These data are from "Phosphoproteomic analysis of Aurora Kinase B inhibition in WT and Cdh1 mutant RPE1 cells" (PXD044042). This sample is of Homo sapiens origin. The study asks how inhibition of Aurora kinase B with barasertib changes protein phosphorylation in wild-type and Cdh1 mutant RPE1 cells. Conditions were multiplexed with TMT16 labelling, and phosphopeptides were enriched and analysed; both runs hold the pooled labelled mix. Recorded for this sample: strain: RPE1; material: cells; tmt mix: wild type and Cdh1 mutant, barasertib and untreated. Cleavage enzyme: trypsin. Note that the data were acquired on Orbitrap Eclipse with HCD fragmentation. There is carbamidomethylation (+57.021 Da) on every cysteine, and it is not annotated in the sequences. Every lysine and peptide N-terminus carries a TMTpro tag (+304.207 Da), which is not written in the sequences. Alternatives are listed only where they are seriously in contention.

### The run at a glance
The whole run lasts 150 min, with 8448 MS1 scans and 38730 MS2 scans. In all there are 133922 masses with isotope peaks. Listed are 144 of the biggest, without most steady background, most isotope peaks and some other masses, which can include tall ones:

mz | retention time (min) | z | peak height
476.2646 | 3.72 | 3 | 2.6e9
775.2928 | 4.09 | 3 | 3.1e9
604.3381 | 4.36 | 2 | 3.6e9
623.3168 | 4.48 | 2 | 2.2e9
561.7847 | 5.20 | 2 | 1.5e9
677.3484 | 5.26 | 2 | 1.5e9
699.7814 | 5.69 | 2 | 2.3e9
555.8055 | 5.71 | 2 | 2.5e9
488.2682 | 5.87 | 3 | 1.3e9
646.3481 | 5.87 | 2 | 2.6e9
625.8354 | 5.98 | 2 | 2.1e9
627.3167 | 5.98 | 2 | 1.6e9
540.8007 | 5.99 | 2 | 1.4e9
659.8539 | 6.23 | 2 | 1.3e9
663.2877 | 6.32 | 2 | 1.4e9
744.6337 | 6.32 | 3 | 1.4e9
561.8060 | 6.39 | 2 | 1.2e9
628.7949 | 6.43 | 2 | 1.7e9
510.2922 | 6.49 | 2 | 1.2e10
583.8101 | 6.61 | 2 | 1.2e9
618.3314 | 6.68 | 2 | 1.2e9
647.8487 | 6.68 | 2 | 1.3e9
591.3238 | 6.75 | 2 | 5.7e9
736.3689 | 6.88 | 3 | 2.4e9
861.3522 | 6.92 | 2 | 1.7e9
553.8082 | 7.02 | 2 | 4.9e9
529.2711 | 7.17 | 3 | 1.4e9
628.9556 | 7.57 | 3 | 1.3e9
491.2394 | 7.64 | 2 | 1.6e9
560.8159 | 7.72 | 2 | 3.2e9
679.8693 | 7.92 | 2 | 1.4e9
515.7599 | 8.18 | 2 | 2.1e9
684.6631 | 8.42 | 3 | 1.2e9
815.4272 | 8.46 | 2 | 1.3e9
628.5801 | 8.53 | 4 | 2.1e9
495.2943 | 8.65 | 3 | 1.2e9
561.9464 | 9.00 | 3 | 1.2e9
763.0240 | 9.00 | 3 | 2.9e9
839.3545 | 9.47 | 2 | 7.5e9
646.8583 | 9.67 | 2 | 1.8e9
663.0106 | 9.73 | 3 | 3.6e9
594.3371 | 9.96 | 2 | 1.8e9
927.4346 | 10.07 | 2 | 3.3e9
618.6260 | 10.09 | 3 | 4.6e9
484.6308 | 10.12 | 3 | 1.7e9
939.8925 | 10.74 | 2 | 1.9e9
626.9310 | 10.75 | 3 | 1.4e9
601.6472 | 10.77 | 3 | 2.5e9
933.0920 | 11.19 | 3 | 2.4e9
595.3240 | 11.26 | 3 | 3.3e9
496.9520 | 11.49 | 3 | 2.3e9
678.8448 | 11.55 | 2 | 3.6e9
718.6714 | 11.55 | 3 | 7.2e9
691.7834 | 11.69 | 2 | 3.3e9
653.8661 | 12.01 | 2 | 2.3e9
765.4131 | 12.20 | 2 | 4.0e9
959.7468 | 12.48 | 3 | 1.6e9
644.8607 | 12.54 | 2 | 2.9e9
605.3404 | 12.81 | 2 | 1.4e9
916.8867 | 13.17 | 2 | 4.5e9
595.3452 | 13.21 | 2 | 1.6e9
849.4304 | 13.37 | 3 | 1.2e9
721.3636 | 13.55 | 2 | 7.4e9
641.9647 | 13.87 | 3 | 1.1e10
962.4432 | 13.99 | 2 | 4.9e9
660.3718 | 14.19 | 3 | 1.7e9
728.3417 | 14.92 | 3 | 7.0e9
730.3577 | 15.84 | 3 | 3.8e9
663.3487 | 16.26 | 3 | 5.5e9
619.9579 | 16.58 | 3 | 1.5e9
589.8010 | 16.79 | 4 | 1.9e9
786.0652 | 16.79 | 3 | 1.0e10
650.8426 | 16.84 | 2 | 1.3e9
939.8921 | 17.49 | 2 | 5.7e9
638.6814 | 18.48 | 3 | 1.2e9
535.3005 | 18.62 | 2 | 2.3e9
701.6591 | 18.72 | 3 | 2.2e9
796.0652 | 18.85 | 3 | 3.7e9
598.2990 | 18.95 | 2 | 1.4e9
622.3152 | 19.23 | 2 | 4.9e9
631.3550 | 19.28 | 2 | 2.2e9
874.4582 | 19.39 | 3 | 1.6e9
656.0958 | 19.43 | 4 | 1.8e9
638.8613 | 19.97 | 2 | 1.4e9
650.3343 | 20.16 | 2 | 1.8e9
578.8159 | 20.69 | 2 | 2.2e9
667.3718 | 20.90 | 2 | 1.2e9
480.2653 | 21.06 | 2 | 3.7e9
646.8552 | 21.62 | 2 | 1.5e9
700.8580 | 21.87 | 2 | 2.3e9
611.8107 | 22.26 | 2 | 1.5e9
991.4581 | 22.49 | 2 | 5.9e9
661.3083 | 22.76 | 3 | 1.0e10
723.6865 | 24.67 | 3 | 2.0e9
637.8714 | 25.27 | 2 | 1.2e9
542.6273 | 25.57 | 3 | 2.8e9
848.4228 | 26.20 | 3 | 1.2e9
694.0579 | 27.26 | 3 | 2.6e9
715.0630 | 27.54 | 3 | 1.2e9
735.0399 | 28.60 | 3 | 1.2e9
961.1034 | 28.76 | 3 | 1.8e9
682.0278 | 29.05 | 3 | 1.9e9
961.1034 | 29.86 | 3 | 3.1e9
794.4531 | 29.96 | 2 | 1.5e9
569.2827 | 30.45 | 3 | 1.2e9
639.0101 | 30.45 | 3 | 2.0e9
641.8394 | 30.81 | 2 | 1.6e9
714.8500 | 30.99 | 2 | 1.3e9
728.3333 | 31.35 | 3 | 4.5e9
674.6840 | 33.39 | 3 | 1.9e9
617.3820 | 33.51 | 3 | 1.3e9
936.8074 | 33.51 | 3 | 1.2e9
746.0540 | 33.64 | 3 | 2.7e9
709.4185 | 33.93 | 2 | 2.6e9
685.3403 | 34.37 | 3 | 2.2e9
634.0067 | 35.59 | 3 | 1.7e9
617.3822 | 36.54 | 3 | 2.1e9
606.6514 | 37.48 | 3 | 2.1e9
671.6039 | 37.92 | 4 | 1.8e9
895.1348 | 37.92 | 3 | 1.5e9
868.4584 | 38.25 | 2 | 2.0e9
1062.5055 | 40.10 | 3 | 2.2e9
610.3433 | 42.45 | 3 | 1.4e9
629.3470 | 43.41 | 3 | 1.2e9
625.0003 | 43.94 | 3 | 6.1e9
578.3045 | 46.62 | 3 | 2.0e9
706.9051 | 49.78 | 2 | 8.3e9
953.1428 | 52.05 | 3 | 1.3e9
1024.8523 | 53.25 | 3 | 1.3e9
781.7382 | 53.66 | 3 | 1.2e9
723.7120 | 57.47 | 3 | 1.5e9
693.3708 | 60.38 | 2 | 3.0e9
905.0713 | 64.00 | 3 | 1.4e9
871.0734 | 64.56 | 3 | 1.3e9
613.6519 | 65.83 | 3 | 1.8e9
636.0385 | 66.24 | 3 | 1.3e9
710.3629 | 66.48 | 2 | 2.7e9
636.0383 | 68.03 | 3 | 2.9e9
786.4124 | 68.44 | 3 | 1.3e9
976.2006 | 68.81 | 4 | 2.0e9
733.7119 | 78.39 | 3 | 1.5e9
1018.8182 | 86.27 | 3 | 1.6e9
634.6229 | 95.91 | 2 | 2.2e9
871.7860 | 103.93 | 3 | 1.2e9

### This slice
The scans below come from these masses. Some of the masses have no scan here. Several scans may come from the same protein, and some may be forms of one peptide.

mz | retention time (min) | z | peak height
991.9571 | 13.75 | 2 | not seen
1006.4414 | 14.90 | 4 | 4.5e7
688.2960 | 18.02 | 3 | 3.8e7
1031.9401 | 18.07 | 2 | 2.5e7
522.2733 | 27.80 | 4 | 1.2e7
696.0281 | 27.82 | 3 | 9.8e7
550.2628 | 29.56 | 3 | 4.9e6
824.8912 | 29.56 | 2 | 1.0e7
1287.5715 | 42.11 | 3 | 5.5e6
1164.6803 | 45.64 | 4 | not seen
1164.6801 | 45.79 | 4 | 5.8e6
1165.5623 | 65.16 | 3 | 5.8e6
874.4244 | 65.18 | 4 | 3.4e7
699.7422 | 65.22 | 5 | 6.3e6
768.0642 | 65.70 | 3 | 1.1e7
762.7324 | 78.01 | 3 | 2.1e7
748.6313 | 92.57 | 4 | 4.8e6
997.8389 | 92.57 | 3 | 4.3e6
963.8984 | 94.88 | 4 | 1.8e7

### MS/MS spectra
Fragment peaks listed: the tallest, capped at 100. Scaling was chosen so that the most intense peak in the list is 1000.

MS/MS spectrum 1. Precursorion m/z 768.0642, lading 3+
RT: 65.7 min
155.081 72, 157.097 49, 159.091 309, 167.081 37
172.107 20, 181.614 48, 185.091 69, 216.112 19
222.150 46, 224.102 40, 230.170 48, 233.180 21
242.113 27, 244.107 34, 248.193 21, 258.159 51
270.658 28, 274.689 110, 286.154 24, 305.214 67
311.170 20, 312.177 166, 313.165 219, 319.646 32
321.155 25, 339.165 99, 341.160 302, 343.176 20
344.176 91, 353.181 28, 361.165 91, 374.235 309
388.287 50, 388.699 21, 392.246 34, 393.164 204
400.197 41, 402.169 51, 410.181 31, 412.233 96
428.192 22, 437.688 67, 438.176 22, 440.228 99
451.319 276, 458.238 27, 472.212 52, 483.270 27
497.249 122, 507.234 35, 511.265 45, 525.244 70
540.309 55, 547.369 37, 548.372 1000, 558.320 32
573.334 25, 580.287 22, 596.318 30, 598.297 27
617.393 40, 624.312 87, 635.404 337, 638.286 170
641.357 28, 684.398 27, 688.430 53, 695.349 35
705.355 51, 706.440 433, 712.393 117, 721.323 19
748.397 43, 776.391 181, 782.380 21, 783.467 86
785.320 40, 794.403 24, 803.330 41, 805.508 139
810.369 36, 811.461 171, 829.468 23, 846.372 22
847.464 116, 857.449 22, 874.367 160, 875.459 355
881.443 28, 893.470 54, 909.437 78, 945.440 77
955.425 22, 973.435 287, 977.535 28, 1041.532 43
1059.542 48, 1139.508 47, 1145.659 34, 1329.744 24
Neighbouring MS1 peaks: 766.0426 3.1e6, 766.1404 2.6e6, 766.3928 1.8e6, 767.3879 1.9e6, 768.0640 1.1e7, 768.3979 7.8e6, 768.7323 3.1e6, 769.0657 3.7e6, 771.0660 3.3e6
Fragment assignments: {"y1+ +K": 451.319, "y2+ +P": 548.372, "y2++": 274.689, "y3+ +S": 635.404, "y4+ +A": 706.440, "y5+ +V": 805.508, "y8+ +PGW": 1145.659, "y8++": 573.334, "y10+ +PS": 1329.744, "b1+ +S[Phospho]": 472.212, "b4+ +PSM[Oxidation]": 803.330, "b5+ +A": 874.367, "b6+ +V": 973.435, "y3-H2O+": 617.393, "y4-H2O+": 688.430, "b3-H3PO4+": 558.320, "b3-H2O+": 638.286, "b4-H3PO4+": 705.355, "b4-H2O+": 785.320, "b5-H3PO4+": 776.391, "b5-CH4SO+": 810.369, "b6-H3PO4+": 875.459, "b6-CH4SO+": 909.437, "b6-H2O+": 955.425, "b8-H3PO4+": 1059.542, "b8-H2O+": 1139.508, "a5+": 846.372, "a6+": 945.440, "internal PG": 155.081, "internal PS-CO": 157.097, "internal PS-H2O": 167.081, "internal PS": 185.091, "internal GW-CO": 216.112, "internal SPG-H2O": 224.102, "internal SPG": 242.113, "internal GW": 244.107, "internal WV-CO": 258.159, "internal WV": 286.154, "internal PSPG": 339.165, "internal PGW": 341.160, "internal GWV": 343.176, "internal SPGW": 428.192, "internal PGWV": 440.228, "internal PGWVA": 511.265, "internal PSPGW": 525.244, "internal PGWVAS": 598.297, "internal PSPGWV": 624.312, "imm(W)": 159.091, "whole tag": 305.214}
Proposed peptide: S[Phospho]PSM[Oxidation]AVPSPGWVASPK
Match probability: 99%
Lower-ranked matches: -

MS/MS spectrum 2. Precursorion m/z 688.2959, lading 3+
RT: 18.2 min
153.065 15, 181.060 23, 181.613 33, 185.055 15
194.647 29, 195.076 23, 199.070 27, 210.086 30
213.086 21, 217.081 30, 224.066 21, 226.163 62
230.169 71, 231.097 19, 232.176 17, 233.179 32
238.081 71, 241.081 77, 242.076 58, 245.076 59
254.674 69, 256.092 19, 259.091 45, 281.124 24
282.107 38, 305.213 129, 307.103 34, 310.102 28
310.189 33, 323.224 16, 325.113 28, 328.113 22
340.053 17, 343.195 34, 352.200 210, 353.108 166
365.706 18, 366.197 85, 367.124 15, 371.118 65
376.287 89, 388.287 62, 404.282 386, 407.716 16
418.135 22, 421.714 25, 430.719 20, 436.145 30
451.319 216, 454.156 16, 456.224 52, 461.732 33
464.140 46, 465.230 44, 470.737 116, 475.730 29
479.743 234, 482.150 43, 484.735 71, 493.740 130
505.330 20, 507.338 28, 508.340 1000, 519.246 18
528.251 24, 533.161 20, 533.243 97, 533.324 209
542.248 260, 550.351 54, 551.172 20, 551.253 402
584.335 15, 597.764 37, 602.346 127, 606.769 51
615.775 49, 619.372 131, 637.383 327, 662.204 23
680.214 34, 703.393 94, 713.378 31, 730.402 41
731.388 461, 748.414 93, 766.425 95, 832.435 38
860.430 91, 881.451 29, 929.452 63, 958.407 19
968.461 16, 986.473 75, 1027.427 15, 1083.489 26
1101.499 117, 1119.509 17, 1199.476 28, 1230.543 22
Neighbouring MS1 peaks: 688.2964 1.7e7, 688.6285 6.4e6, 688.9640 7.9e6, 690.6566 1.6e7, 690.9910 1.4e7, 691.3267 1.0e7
Fragment assignments: {"y1+ +K": 451.319, "y1++": 226.163, "y2+ +G": 508.340, "y2++": 254.674, "y3+ +E": 637.383, "y4+ +E": 766.425, "y5+ +D": 881.451, "b1+ +V": 404.282, "b2+ +E": 533.324, "b5+ +S[Phospho]EE": 958.407, "y3-H2O+": 619.372, "y3-H2O++": 310.189, "y4-H2O+": 748.414, "b3-H3PO4+": 602.346, "b4-H3PO4+": 731.388, "b5-H3PO4+": 860.430, "b6-H3PO4+": 1027.427, "b8-H3PO4+": 1199.476, "a1+": 376.287, "a2+": 505.330, "internal DE-CO": 217.081, "internal EE-CO": 231.097, "internal EE-H2O": 241.081, "internal DE": 245.076, "internal EE": 259.091, "internal S[Phospho]GD": 340.053, "whole tag": 305.213}
Proposed peptide: VES[Phospho]EES[Phospho]GDEEGK
Match probability: 99%
Lower-ranked matches: -

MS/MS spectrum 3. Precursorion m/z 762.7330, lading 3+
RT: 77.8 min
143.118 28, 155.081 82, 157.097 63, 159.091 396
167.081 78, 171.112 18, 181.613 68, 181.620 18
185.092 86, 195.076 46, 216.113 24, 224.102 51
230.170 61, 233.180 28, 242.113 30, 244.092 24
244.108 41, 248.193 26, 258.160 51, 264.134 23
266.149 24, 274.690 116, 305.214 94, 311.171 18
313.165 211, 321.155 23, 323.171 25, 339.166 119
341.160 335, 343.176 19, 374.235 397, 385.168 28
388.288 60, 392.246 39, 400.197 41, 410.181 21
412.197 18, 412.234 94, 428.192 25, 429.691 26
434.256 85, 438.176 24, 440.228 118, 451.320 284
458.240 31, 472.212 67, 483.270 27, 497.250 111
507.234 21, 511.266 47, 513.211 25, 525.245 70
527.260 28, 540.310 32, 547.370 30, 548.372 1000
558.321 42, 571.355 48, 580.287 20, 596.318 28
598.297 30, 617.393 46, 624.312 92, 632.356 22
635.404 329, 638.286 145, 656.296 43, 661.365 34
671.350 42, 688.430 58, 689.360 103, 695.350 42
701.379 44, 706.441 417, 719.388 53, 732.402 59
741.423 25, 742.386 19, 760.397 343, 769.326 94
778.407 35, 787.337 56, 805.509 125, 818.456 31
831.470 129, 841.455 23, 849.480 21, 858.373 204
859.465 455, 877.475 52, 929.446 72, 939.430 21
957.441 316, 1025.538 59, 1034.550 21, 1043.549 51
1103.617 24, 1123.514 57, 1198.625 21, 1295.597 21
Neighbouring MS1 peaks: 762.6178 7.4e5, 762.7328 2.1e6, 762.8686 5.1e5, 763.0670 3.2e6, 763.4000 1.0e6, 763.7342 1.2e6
Relative to scan 1, this peptide measures about 15.99 Da lighter. Shared peaks include that scan's b1+, y1+, y2+, y2++, y3+, y4+ and y5+. Shifted by that mass: scan 1's b4+ to 787.337, b5+ to 858.373, b6+ to 957.441.
Fragment assignments: {"y1+ +K": 451.320, "y2+ +P": 548.372, "y2++": 274.690, "y3+ +S": 635.404, "y4+ +A": 706.441, "y5+ +V": 805.509, "y14++": 859.465, "b1+ +S[Phospho]": 472.212, "b3+ +PS": 656.296, "b4+ +M": 787.337, "b5+ +A": 858.373, "b6+ +V": 957.441, "b10+": 1295.597, "y3-H2O+": 617.393, "y4-H2O+": 688.430, "y12-H2O++": 741.423, "b3-H3PO4+": 558.321, "b3-H2O+": 638.286, "b4-H3PO4+": 689.360, "b4-H2O+": 769.326, "b5-H3PO4+": 760.397, "b6-H2O+": 939.430, "b8-H3PO4+": 1043.549, "b8-H2O+": 1123.514, "a6+": 929.446, "internal AV-CO": 143.118, "internal PG": 155.081, "internal PS-CO": 157.097, "internal PS-H2O": 167.081, "internal AV": 171.112, "internal PS": 185.092, "internal GW-CO": 216.113, "internal SPG-H2O": 224.102, "internal SPG": 242.113, "internal GW": 244.108, "internal PSPG": 339.166, "internal PGW": 341.160, "internal GWV": 343.176, "internal SPGW": 428.192, "internal PGWV": 440.228, "internal PGWVA": 511.266, "internal PSPGW": 525.245, "internal PGWVAS": 598.297, "internal PSPGWV": 624.312, "imm(W)": 159.091, "whole tag": 305.214}
Proposed peptide: S[Phospho]PSMAVPSPGWVASPK
Match probability: 70%
Lower-ranked matches: SPS[Phospho]MAVPSPGWVASPK (confidence 30%)

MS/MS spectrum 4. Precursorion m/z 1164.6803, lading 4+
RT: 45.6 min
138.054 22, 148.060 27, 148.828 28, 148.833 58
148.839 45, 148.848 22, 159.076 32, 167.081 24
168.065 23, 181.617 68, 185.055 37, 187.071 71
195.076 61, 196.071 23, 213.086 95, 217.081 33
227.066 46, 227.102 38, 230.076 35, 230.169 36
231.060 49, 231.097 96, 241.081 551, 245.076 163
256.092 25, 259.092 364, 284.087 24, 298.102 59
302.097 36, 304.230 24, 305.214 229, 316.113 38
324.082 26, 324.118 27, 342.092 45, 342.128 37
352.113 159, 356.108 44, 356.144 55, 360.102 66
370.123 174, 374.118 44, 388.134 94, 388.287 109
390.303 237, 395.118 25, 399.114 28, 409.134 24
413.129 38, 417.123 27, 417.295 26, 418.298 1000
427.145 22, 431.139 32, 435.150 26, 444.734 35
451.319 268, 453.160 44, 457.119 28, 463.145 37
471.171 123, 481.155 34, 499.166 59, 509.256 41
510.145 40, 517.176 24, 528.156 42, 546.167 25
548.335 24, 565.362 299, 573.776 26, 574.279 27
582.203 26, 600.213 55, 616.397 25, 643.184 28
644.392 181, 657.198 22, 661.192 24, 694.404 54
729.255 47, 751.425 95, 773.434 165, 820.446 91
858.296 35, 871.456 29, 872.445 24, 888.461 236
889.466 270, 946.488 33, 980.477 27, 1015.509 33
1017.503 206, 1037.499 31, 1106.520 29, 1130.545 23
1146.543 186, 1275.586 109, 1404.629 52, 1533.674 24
Fragment assignments: {"y1+ +K": 451.319, "y2+ +N": 565.362, "y3+ +E": 694.404, "y4+ +G": 751.425, "b1+ +L": 418.298, "b3+ +PE": 644.392, "b4+ +E": 773.434, "b5+ +D": 888.461, "b6+ +E": 1017.503, "b7+ +E": 1146.543, "b8+ +E": 1275.586, "b9+ +E": 1404.629, "b10+ +E": 1533.674, "y2-NH3+": 548.335, "y5-H3PO4+": 820.446, "y6-H3PO4+": 980.477, "y7-H3PO4+": 1037.499, "a1+": 390.303, "a3+": 616.397, "internal EG-CO": 159.076, "internal EG": 187.071, "internal ED-CO": 217.081, "internal ED-H2O": 227.066, "internal PE": 227.102, "internal DN": 230.076, "internal DD": 231.060, "internal EE-CO": 231.097, "internal EE-H2O": 241.081, "internal ED": 245.076, "internal EE": 259.092, "internal GED-H2O": 284.087, "internal EEG-H2O": 298.102, "internal GED": 302.097, "internal EEG": 316.113, "internal EDD-H2O": 342.092, "internal EED-H2O": 356.108, "internal PEE": 356.144, "internal EDD": 360.102, "internal EEE-H2O": 370.123, "internal EED": 374.118, "internal EEE": 388.134, "internal GEDD": 417.123, "internal EGED": 431.139, "internal PEED": 471.171, "internal EEEE": 517.176, "internal PEEDE": 600.213, "internal PEEDEE": 729.255, "whole tag": 305.214}
Proposed peptide: LPEEDEEEEEEEEEGEDDEDADNDDNS[Phospho]GCS[Phospho]GENK
Match probability: 90%
Lower-ranked matches: -

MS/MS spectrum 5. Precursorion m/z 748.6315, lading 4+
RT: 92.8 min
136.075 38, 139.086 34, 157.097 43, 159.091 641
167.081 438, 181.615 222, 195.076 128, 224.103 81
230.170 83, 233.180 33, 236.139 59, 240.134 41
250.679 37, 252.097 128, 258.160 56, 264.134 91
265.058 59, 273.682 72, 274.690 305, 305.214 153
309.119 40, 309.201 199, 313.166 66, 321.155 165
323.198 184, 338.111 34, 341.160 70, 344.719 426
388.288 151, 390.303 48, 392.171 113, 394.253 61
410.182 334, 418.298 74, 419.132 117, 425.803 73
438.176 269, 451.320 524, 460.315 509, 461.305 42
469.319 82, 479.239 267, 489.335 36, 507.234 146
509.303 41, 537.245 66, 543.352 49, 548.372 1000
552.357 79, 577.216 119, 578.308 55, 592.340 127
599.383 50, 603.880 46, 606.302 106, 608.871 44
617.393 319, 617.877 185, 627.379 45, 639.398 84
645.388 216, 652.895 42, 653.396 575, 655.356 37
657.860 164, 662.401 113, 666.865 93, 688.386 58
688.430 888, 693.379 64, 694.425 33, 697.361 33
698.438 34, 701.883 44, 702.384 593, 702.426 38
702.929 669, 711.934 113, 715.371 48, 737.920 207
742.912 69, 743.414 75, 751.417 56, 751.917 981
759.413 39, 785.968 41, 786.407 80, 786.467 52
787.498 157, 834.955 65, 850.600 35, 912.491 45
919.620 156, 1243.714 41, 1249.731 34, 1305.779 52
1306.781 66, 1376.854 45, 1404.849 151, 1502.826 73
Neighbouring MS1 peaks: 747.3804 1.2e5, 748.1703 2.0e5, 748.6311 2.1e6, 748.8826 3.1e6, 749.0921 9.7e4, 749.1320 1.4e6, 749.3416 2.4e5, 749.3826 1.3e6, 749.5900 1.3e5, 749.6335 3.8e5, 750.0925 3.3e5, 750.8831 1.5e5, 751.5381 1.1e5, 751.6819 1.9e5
Compared with scan 1, this peptide measures about 689.33 Da heavier. Recurring here: scan 1's y1+, y2+ and y2++.
Fragment assignments: {"y1+ +K": 451.320, "y2+ +P": 548.372, "y2++": 274.690, "y3+ +S[Phospho]": 715.371, "y4+ +A": 786.407, "b1+ +L": 418.298, "b2+ +K": 850.600, "b2++": 425.803, "b3++ +S[Phospho]": 509.303, "b6++ +PSM": 666.865, "b7++ +A": 702.384, "b8+ +V": 1502.826, "b8++": 751.917, "y3-H3PO4+": 617.393, "y3-H2O+": 697.361, "y3-H3PO4++": 309.201, "y4-H3PO4+": 688.430, "y4-H3PO4++": 344.719, "y5-H3PO4+": 787.498, "y5-H3PO4++": 394.253, "b3-H3PO4+": 919.620, "b3-H3PO4++": 460.315, "b5-H3PO4++": 552.357, "b5-H2O++": 592.340, "b6-H3PO4++": 617.877, "b6-H2O++": 657.860, "b7-H3PO4+": 1305.779, "b7-H3PO4++": 653.396, "b7-H2O++": 693.379, "b8-H3PO4+": 1404.849, "b8-H3PO4++": 702.929, "b8-H2O++": 742.912, "b10-H3PO4++": 834.955, "a1+": 390.303, "internal S[Phospho]P": 265.058, "internal VAS[Phospho]": 338.111, "internal PGW": 341.160, "internal PS[Phospho]PG": 419.132, "imm(W)": 159.091, "whole tag": 305.214, "b8-H2O++ M+1": 743.414, "b7-H3PO4+ M+1": 1306.781}
Proposed peptide: LKS[Phospho]PSMAVPS[Phospho]PGWVAS[Phospho]PK
Match probability: 98%
Lower-ranked matches: -

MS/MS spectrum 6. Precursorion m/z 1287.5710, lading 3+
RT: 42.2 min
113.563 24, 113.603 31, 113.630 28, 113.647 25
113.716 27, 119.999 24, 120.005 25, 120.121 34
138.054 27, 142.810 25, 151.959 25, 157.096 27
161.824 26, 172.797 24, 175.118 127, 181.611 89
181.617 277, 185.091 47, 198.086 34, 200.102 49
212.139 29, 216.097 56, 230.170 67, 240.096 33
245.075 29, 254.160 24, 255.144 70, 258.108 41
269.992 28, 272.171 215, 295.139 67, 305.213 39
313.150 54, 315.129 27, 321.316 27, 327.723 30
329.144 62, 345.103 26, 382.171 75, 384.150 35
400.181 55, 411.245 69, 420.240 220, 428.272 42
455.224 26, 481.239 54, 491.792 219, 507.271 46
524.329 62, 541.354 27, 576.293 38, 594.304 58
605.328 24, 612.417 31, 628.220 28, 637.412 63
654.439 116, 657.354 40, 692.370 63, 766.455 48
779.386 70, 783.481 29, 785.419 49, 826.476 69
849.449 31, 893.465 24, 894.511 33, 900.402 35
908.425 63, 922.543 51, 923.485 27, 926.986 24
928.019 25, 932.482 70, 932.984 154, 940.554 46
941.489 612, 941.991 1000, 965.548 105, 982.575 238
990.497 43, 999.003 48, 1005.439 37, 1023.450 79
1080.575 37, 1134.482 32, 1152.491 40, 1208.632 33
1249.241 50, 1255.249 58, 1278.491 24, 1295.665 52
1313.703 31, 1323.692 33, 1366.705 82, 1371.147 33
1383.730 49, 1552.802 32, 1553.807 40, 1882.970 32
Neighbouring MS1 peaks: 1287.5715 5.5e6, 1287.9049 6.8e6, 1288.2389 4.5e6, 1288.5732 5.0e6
Fragment assignments: {"y1+ +R": 175.118, "y2+ +P": 272.171, "y3+ +R": 428.272, "y4+ +I": 541.354, "y5+ +I": 654.439, "y5++": 327.723, "y6+ +E": 783.481, "y8+ +AQ": 982.575, "y8++": 491.792, "y12+": 1383.730, "y12++": 692.370, "y14++ +SV": 785.419, "y15++ +Q": 849.449, "y17++ +PS": 941.489, "y18++ +D": 999.003, "b1+ +D": 420.240, "b2+ +S": 507.271, "b3+ +S": 594.304, "b5+ +GQ": 779.386, "b6+ +E": 908.425, "b7+ +D": 1023.450, "b8+ +E": 1152.491, "y2-H2O+": 254.160, "y2-NH3+": 255.144, "y3-NH3+": 411.245, "y4-NH3+": 524.329, "y5-NH3+": 637.412, "y6-NH3+": 766.455, "y7-NH3+": 894.511, "y8-NH3+": 965.548, "y9-NH3+": 1080.575, "y10-NH3+": 1208.632, "y11-NH3+": 1295.665, "y12-NH3+": 1366.705, "y14-NH3+": 1552.802, "y17-H2O++": 932.482, "y17-NH3++": 932.984, "y18-NH3++": 990.497, "b3-H2O+": 576.293, "b7-H2O+": 1005.439, "b8-H2O+": 1134.482, "internal PS-CO": 157.096, "internal PS": 185.091, "internal QS-H2O": 198.086, "internal AQ": 200.102, "internal QS": 216.097, "internal QE-H2O": 240.096, "internal ED": 245.075, "internal QE": 258.108, "internal PSQ-H2O": 295.139, "internal PSQ": 313.150, "internal GQE": 315.129, "internal AQE": 329.144, "internal NDD": 345.103, "internal PSQS": 400.181, "whole tag": 305.213, "y17++ M+1": 941.991, "y14-NH3+ M+1": 1553.807}
Proposed peptide: DSSGQEDET[Phospho]QSSNDDPSQSVASQDAQEIIRPR
Match probability: 35%
Lower-ranked matches: DSSGQEDETQS[Phospho]SNDDPSQSVASQDAQEIIRPR (confidence 30%); DSSGQEDETQSS[Phospho]NDDPSQSVASQDAQEIIRPR (confidence 30%)

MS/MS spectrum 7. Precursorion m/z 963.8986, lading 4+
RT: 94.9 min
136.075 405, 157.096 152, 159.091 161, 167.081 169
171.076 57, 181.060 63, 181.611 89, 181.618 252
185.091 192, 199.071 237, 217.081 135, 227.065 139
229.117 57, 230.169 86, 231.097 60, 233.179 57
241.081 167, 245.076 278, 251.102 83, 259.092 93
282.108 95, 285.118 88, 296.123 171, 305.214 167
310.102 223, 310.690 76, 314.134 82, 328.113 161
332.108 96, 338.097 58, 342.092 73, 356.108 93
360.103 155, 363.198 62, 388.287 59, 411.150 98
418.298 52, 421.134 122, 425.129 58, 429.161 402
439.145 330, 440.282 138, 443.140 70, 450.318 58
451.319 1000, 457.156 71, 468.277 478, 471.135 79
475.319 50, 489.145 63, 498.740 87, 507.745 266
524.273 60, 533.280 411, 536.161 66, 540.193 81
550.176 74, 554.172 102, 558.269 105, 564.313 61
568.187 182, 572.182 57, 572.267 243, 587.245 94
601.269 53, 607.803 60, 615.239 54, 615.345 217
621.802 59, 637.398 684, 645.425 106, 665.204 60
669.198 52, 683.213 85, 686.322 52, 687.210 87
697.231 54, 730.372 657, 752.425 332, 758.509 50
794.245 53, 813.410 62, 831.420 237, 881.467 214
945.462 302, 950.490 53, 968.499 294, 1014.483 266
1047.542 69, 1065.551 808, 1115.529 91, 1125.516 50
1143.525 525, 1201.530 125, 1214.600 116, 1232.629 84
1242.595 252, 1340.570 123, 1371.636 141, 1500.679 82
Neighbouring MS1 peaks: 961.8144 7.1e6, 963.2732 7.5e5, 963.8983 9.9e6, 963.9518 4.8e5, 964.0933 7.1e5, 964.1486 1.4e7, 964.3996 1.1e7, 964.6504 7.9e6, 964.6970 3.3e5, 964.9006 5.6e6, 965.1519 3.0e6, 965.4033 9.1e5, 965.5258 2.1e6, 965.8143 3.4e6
Fragment assignments: {"y1+ +K": 451.319, "y2+ +W": 637.398, "y3+ +D": 752.425, "y4+ +E": 881.467, "y5+ +S": 968.499, "y6+ +P": 1065.551, "y6++": 533.280, "b1+ +Y": 468.277, "b2+ +F": 615.345, "b3+ +D": 730.372, "b4+ +T": 831.420, "b5+ +N": 945.462, "b8+ +S[Phospho]EV": 1340.570, "y2-NH3++": 310.690, "y5-H2O+": 950.490, "y6-H2O+": 1047.542, "y6-H2O++": 524.273, "b4-H2O+": 813.410, "b6-H3PO4+": 1014.483, "b7-H3PO4+": 1143.525, "b8-H3PO4+": 1242.595, "b9-H3PO4+": 1371.636, "b10-H3PO4+": 1500.679, "a1+": 440.282, "internal PS-CO": 157.096, "internal PS-H2O": 167.081, "internal PS": 185.091, "internal DT-H2O": 199.071, "internal DT": 217.081, "internal ED-H2O": 227.065, "internal EV": 229.117, "internal EE-CO": 231.097, "internal EE-H2O": 241.081, "internal ED": 245.076, "internal EE": 259.092, "internal PSE-H2O": 296.123, "internal PSE": 314.134, "internal SED": 332.108, "internal DED-H2O": 342.092, "internal DED": 360.103, "internal PSED": 429.161, "internal EDED": 489.145, "internal PSEDW": 615.239, "imm(Y)": 136.075, "imm(W)": 159.091, "whole tag": 305.214}
Proposed peptide: YFDTNS[Phospho]EVEEES[Phospho]EEDEDYIPSEDWK
Match probability: 75%
Lower-ranked matches: YFDTNS[Phospho]EVEEESEEDEDY[Phospho]IPSEDWK (confidence 20%)

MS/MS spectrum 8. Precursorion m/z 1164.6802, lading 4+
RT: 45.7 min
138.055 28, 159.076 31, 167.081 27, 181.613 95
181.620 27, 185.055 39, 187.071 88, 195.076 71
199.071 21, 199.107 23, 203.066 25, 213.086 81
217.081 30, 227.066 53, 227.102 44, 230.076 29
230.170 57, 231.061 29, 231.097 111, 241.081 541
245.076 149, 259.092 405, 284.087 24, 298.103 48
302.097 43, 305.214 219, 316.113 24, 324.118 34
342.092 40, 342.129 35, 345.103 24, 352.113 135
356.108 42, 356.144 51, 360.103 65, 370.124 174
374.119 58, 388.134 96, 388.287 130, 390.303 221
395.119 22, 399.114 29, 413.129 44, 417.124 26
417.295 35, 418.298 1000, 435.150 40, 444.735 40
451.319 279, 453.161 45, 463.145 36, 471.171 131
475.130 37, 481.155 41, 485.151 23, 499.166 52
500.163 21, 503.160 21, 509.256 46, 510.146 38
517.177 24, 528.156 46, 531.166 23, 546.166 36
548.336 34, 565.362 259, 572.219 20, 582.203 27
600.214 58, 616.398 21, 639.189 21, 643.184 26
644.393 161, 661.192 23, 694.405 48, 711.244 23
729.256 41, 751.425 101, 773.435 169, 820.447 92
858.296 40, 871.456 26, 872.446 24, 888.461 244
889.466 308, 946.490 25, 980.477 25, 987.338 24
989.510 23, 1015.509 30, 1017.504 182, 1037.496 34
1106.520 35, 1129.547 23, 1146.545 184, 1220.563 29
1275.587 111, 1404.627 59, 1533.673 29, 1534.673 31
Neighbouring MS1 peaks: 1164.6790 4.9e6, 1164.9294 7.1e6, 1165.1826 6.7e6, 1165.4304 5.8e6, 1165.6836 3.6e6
The same precursor as scan 4 and at about the same time. The peaks in common include that scan's b7+, b8+, b9+, b10+, y1+, y2+, y3+ and y4+.
Fragment assignments: {"y1+ +K": 451.319, "y2+ +N": 565.362, "y3+ +E": 694.405, "y4+ +G": 751.425, "b1+ +L": 418.298, "b3+ +PE": 644.393, "b4+ +E": 773.435, "b5+ +D": 888.461, "b6+ +E": 1017.504, "b7+ +E": 1146.545, "b8+ +E": 1275.587, "b9+ +E": 1404.627, "b10+ +E": 1533.673, "y2-NH3+": 548.336, "y5-H3PO4+": 820.447, "y6-H3PO4+": 980.477, "y7-H3PO4+": 1037.496, "a1+": 390.303, "a3+": 616.398, "a6+": 989.510, "internal GED-H2O": 284.087, "internal EEG-H2O": 298.103, "internal GED": 302.097, "internal EEG": 316.113, "internal EDD-H2O": 342.092, "internal DND": 345.103, "internal EED-H2O": 356.108, "internal PEE": 356.144, "internal EDD": 360.103, "internal EEE-H2O": 370.124, "internal EED": 374.119, "internal EEE": 388.134, "internal GEDD": 417.124, "internal PEED": 471.171, "internal DDED": 475.130, "internal EEDE": 503.160, "internal EEEE": 517.177, "internal PEEDE": 600.214, "internal PEEDEE": 729.256, "whole tag": 305.214, "b10+ M+1": 1534.673}
Proposed peptide: LPEEDEEEEEEEEEGEDDEDADNDDNS[Phospho]GCS[Phospho]GENK
Match probability: 90%
Lower-ranked matches: -

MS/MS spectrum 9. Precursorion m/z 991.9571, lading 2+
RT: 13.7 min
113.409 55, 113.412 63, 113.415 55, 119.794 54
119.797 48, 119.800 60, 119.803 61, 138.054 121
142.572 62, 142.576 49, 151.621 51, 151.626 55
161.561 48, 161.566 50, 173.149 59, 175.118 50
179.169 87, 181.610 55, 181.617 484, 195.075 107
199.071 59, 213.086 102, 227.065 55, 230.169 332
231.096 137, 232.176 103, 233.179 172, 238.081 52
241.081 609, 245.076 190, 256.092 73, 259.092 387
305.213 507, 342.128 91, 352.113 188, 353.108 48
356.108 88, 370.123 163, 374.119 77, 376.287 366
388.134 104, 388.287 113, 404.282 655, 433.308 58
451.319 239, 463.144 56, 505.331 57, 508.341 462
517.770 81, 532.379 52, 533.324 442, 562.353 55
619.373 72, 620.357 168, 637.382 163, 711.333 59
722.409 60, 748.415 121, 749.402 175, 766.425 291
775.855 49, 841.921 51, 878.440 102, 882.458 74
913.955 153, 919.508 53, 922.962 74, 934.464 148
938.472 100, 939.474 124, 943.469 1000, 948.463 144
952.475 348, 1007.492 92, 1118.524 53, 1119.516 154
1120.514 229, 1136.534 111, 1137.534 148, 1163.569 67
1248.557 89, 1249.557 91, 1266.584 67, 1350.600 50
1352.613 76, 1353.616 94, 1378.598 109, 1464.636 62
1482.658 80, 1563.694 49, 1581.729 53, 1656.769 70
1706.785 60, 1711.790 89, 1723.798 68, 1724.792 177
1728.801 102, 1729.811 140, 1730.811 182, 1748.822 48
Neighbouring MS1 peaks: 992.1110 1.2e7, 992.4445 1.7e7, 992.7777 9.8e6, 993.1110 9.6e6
Against scan 2, this peptide measures about 79.97 Da lighter. Recurring here: scan 2's b1+, b2+, y1+, y2+, y3+ and y4+. Moved by the same mass: that scan's b5+ to 878.440.
Fragment assignments: {"y1+ +K": 451.319, "y2+ +G": 508.341, "y3+ +E": 637.382, "y4+ +E": 766.425, "y6+ +GD": 938.472, "b1+ +V": 404.282, "b2+ +E": 533.324, "b3+ +S": 620.357, "b4+ +E": 749.402, "b5+ +E": 878.440, "y1-H2O+": 433.308, "y3-H2O+": 619.373, "y4-H2O+": 748.415, "y7-H3PO4+": 1007.492, "y8-H3PO4+": 1136.534, "y10-H3PO4+": 1352.613, "b8-H3PO4+": 1119.516, "b9-H3PO4+": 1248.557, "a1+": 376.287, "a2+": 505.331, "internal DEE-H2O": 356.108, "internal DEE": 374.119, "whole tag": 305.213, "y8-H3PO4+ M+1": 1137.534, "b9-H3PO4+ M+1": 1249.557, "y10-H3PO4+ M+1": 1353.616}
Proposed peptide: VESEES[Phospho]GDEEGK
Match probability: 99%
Lower-ranked matches: -

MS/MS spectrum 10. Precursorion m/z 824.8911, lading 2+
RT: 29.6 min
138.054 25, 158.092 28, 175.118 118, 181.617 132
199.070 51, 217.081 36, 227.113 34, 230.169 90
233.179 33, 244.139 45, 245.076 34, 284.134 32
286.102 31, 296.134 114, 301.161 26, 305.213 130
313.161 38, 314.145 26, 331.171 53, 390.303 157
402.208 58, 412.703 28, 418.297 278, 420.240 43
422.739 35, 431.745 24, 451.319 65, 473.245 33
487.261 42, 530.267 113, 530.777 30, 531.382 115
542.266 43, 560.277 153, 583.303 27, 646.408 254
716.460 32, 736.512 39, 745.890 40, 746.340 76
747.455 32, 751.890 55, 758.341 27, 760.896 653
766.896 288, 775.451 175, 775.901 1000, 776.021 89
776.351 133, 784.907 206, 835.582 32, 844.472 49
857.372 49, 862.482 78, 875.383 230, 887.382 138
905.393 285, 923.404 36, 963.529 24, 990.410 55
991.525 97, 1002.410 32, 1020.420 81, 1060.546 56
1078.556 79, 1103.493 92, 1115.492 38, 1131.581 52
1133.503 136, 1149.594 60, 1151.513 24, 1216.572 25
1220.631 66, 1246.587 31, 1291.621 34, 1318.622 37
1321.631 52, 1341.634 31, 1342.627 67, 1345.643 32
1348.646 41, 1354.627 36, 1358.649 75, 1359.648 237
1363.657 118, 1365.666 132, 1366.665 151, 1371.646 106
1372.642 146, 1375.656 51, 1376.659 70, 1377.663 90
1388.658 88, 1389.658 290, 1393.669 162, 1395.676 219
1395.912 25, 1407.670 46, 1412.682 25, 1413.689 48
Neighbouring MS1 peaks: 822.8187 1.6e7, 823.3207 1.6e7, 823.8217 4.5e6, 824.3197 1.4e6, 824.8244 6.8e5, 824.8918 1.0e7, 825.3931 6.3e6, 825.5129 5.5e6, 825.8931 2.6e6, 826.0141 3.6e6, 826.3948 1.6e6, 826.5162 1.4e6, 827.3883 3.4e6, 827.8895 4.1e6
Fragment assignments: {"y1+ +R": 175.118, "b1+ +L": 418.297, "b2+ +L": 531.382, "b3+ +D": 646.408, "b4+ +E": 775.451, "b5+ +S": 862.482, "b6+ +E": 991.525, "b7+ +S": 1078.556, "b8+ +A": 1149.594, "b9+ +A": 1220.631, "y1-NH3+": 158.092, "y2-H3PO4+": 244.139, "y3-H3PO4+": 331.171, "y4-H3PO4+": 402.208, "y5-H3PO4+": 473.245, "y6-H3PO4+": 560.277, "y8-H3PO4+": 776.351, "y9-H3PO4+": 905.393, "y10-H3PO4+": 1020.420, "y11-H3PO4+": 1133.503, "b5-H2O+": 844.472, "b7-H2O+": 1060.546, "b8-H2O+": 1131.581, "a1+": 390.303, "a4+": 747.455, "a6+": 963.529, "precursor-H3PO4++": 775.901, "whole tag": 305.213}
Proposed peptide: LLDESESAASS[Phospho]R
Match probability: 90%
Lower-ranked matches: LLDESESAAS[Phospho]SR (confidence 5%)

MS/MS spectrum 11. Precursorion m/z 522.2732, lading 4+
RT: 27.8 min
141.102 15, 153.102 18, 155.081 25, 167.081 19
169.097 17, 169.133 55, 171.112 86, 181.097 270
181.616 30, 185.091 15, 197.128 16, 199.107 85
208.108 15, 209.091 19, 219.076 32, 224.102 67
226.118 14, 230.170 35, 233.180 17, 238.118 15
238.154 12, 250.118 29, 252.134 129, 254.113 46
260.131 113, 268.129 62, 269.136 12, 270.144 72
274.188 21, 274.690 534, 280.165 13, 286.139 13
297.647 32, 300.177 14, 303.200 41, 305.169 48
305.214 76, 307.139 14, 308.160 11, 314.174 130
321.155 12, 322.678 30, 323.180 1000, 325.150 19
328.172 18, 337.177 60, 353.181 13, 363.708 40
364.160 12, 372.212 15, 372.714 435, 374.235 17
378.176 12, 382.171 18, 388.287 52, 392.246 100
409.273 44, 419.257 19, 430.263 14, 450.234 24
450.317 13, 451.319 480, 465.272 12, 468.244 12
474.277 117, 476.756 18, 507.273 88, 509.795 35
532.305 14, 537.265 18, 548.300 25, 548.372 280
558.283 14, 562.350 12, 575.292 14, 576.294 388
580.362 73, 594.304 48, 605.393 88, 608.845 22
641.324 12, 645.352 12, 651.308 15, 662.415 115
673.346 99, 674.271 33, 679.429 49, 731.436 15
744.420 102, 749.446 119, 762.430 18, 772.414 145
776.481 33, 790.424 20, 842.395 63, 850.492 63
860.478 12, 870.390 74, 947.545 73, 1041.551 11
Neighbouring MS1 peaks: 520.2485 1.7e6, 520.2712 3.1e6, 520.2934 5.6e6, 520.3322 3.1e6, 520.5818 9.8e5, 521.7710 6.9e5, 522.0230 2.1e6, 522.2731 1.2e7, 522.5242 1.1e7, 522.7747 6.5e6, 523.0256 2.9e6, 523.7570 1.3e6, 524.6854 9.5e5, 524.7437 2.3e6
Fragment assignments: {"y1+ +K": 451.319, "y2+ +P": 548.372, "y2++": 274.690, "y3+ +G": 605.393, "y3++": 303.200, "y4+ +G": 662.415, "y5+ +S": 749.446, "y6+ +T": 850.492, "y7+ +P": 947.545, "y7++": 474.277, "y8++ +A": 509.795, "y10++ +PT": 608.845, "b1+ +S": 392.246, "b2+ +D": 507.273, "b3+ +S[Phospho]": 674.271, "b5+ +PV": 870.390, "y5-H2O+": 731.436, "y7-H2O++": 465.272, "b3-H3PO4+": 576.294, "b4-H3PO4+": 673.346, "b5-H3PO4+": 772.414, "b8-H3PO4+": 1041.551, "a5+": 842.395, "internal AP-CO": 141.102, "internal GP": 155.081, "internal AP": 169.097, "internal PV-CO": 169.133, "internal PT-CO": 171.112, "internal PT-H2O": 181.097, "internal PV": 197.128, "internal PT": 199.107, "internal PTA-H2O": 252.134, "internal PTS-H2O": 268.129, "internal PTA": 270.144, "internal PTS": 286.139, "internal PTAPT": 468.244, "whole tag": 305.214}
Proposed peptide: SDS[Phospho]PVPTAPTSGGPK
Match probability: 99%
Lower-ranked matches: -

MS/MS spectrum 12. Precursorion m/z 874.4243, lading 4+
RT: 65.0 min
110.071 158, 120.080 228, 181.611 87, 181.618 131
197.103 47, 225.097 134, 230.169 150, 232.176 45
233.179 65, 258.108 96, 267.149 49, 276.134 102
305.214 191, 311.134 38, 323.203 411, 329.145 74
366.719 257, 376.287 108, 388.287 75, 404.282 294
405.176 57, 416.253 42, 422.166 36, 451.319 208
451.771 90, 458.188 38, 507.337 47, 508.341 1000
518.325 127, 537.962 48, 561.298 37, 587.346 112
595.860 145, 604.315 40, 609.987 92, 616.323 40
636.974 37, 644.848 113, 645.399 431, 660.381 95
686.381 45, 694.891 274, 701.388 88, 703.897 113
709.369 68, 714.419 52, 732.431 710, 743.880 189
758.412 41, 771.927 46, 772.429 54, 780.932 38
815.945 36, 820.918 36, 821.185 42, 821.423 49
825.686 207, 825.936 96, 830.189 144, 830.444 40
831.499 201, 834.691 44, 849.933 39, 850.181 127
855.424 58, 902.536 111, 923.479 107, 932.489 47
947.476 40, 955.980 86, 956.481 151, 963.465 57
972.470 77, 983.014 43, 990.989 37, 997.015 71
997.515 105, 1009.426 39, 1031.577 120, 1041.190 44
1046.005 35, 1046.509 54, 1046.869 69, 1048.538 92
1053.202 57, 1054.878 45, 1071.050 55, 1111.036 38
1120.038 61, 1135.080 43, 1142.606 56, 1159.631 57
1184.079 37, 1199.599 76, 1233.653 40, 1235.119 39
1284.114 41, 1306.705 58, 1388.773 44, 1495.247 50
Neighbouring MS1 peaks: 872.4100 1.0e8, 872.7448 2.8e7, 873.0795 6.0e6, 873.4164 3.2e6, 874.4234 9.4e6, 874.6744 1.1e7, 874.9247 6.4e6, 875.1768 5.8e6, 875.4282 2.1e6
Fragment assignments: {"y1+ +K": 451.319, "y2+ +G": 508.341, "y3+ +H": 645.399, "y3++": 323.203, "y4+ +S": 732.431, "y4++": 366.719, "y5+ +V": 831.499, "y5++": 416.253, "y6+ +A": 902.536, "y6++": 451.771, "y7+ +E": 1031.577, "y8+ +Q": 1159.631, "y9+ +F": 1306.705, "y15++": 955.980, "b1+ +V": 404.282, "b2+ +N": 518.325, "b6++": 644.848, "b7++ +E": 709.369, "y4-H2O+": 714.419, "y8-NH3+": 1142.606, "b3-H3PO4+": 587.346, "b4-H3PO4+": 701.388, "b5-H3PO4+": 758.412, "b6-H3PO4++": 595.860, "b7-H3PO4++": 660.381, "b8-H3PO4++": 743.880, "b10-H3PO4++": 820.918, "b13-H3PO4++": 972.470, "b14-H3PO4++": 1046.005, "a1+": 376.287, "precursor-H3PO4++++": 849.933, "internal SH-CO": 197.103, "internal SH": 225.097, "internal QE": 258.108, "internal FQ": 276.134, "internal QEA-H2O": 311.134, "internal QEA": 329.145, "internal FQE": 405.176, "internal PGSSE": 458.188, "imm(H)": 110.071, "imm(F)": 120.080, "whole tag": 305.214, "b10-H3PO4++ M+1": 821.423, "precursor-H3PO4++++ M+1": 850.181, "y15++ M+1": 956.481, "b14-H3PO4++ M+1": 1046.509}
Proposed peptide: VNS[Phospho]NGKES[Phospho]PGSSEFFQEAVSHGK
Match probability: 95%
Lower-ranked matches: -

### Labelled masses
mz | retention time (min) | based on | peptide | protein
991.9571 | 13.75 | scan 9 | VESEES[Phospho]GDEEGK | PPP1R7
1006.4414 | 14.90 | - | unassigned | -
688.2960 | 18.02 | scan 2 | VES[Phospho]EES[Phospho]GDEEGK | PPP1R7
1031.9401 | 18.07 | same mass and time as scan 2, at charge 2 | VES[Phospho]EES[Phospho]GDEEGK | PPP1R7
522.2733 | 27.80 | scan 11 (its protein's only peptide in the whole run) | SDS[Phospho]PVPTAPTSGGPK | METTL3 (rests on one peptide)
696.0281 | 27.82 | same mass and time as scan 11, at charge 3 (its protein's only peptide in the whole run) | SDS[Phospho]PVPTAPTSGGPK | METTL3 (rests on one peptide)
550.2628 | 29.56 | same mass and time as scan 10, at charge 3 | LLDESESAASS[Phospho]R (site uncertain) | MIER1
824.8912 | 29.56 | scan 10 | LLDESESAASS[Phospho]R (site uncertain) | MIER1
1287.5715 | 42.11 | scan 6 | DSSGQEDET[Phospho]QSSNDDPSQSVASQDAQEIIRPR (site uncertain) | MIER1
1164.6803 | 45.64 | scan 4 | LPEEDEEEEEEEEEGEDDEDADNDDNS[Phospho]GCS[Phospho]GENK | MIER1
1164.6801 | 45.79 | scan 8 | LPEEDEEEEEEEEEGEDDEDADNDDNS[Phospho]GCS[Phospho]GENK | MIER1
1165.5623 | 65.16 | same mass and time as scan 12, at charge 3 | VNS[Phospho]NGKES[Phospho]PGSSEFFQEAVSHGK | MIER1
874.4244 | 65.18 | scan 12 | VNS[Phospho]NGKES[Phospho]PGSSEFFQEAVSHGK | MIER1
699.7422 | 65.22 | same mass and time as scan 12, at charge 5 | VNS[Phospho]NGKES[Phospho]PGSSEFFQEAVSHGK | MIER1
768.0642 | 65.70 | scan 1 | S[Phospho]PSM[Oxidation]AVPSPGWVASPK | BCL9L
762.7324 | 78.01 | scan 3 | S[Phospho]PSMAVPSPGWVASPK (site uncertain) | BCL9L
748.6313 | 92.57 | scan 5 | LKS[Phospho]PSMAVPS[Phospho]PGWVAS[Phospho]PK | BCL9L
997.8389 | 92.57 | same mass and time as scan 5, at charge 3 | LKS[Phospho]PSMAVPS[Phospho]PGWVAS[Phospho]PK | BCL9L
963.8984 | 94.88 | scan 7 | YFDTNS[Phospho]EVEEES[Phospho]EEDEDYIPSEDWK (site uncertain) | MIER1

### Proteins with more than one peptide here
- Scans 1, 3 and 5: 2 peptides of B-cell CLL/lymphoma 9-like protein (BCL9L, Q86UU0). These scans cover residues 995-1012 of its 1499 residues.
- Scans 4, 6, 7, 8, 10 and 12: 5 peptides of Mesoderm induction early response protein 1 (MIER1, Q8N108). These scans cover residues 81-114, 120-151, 155-179, 363-374 and 481-503 of its 512 residues.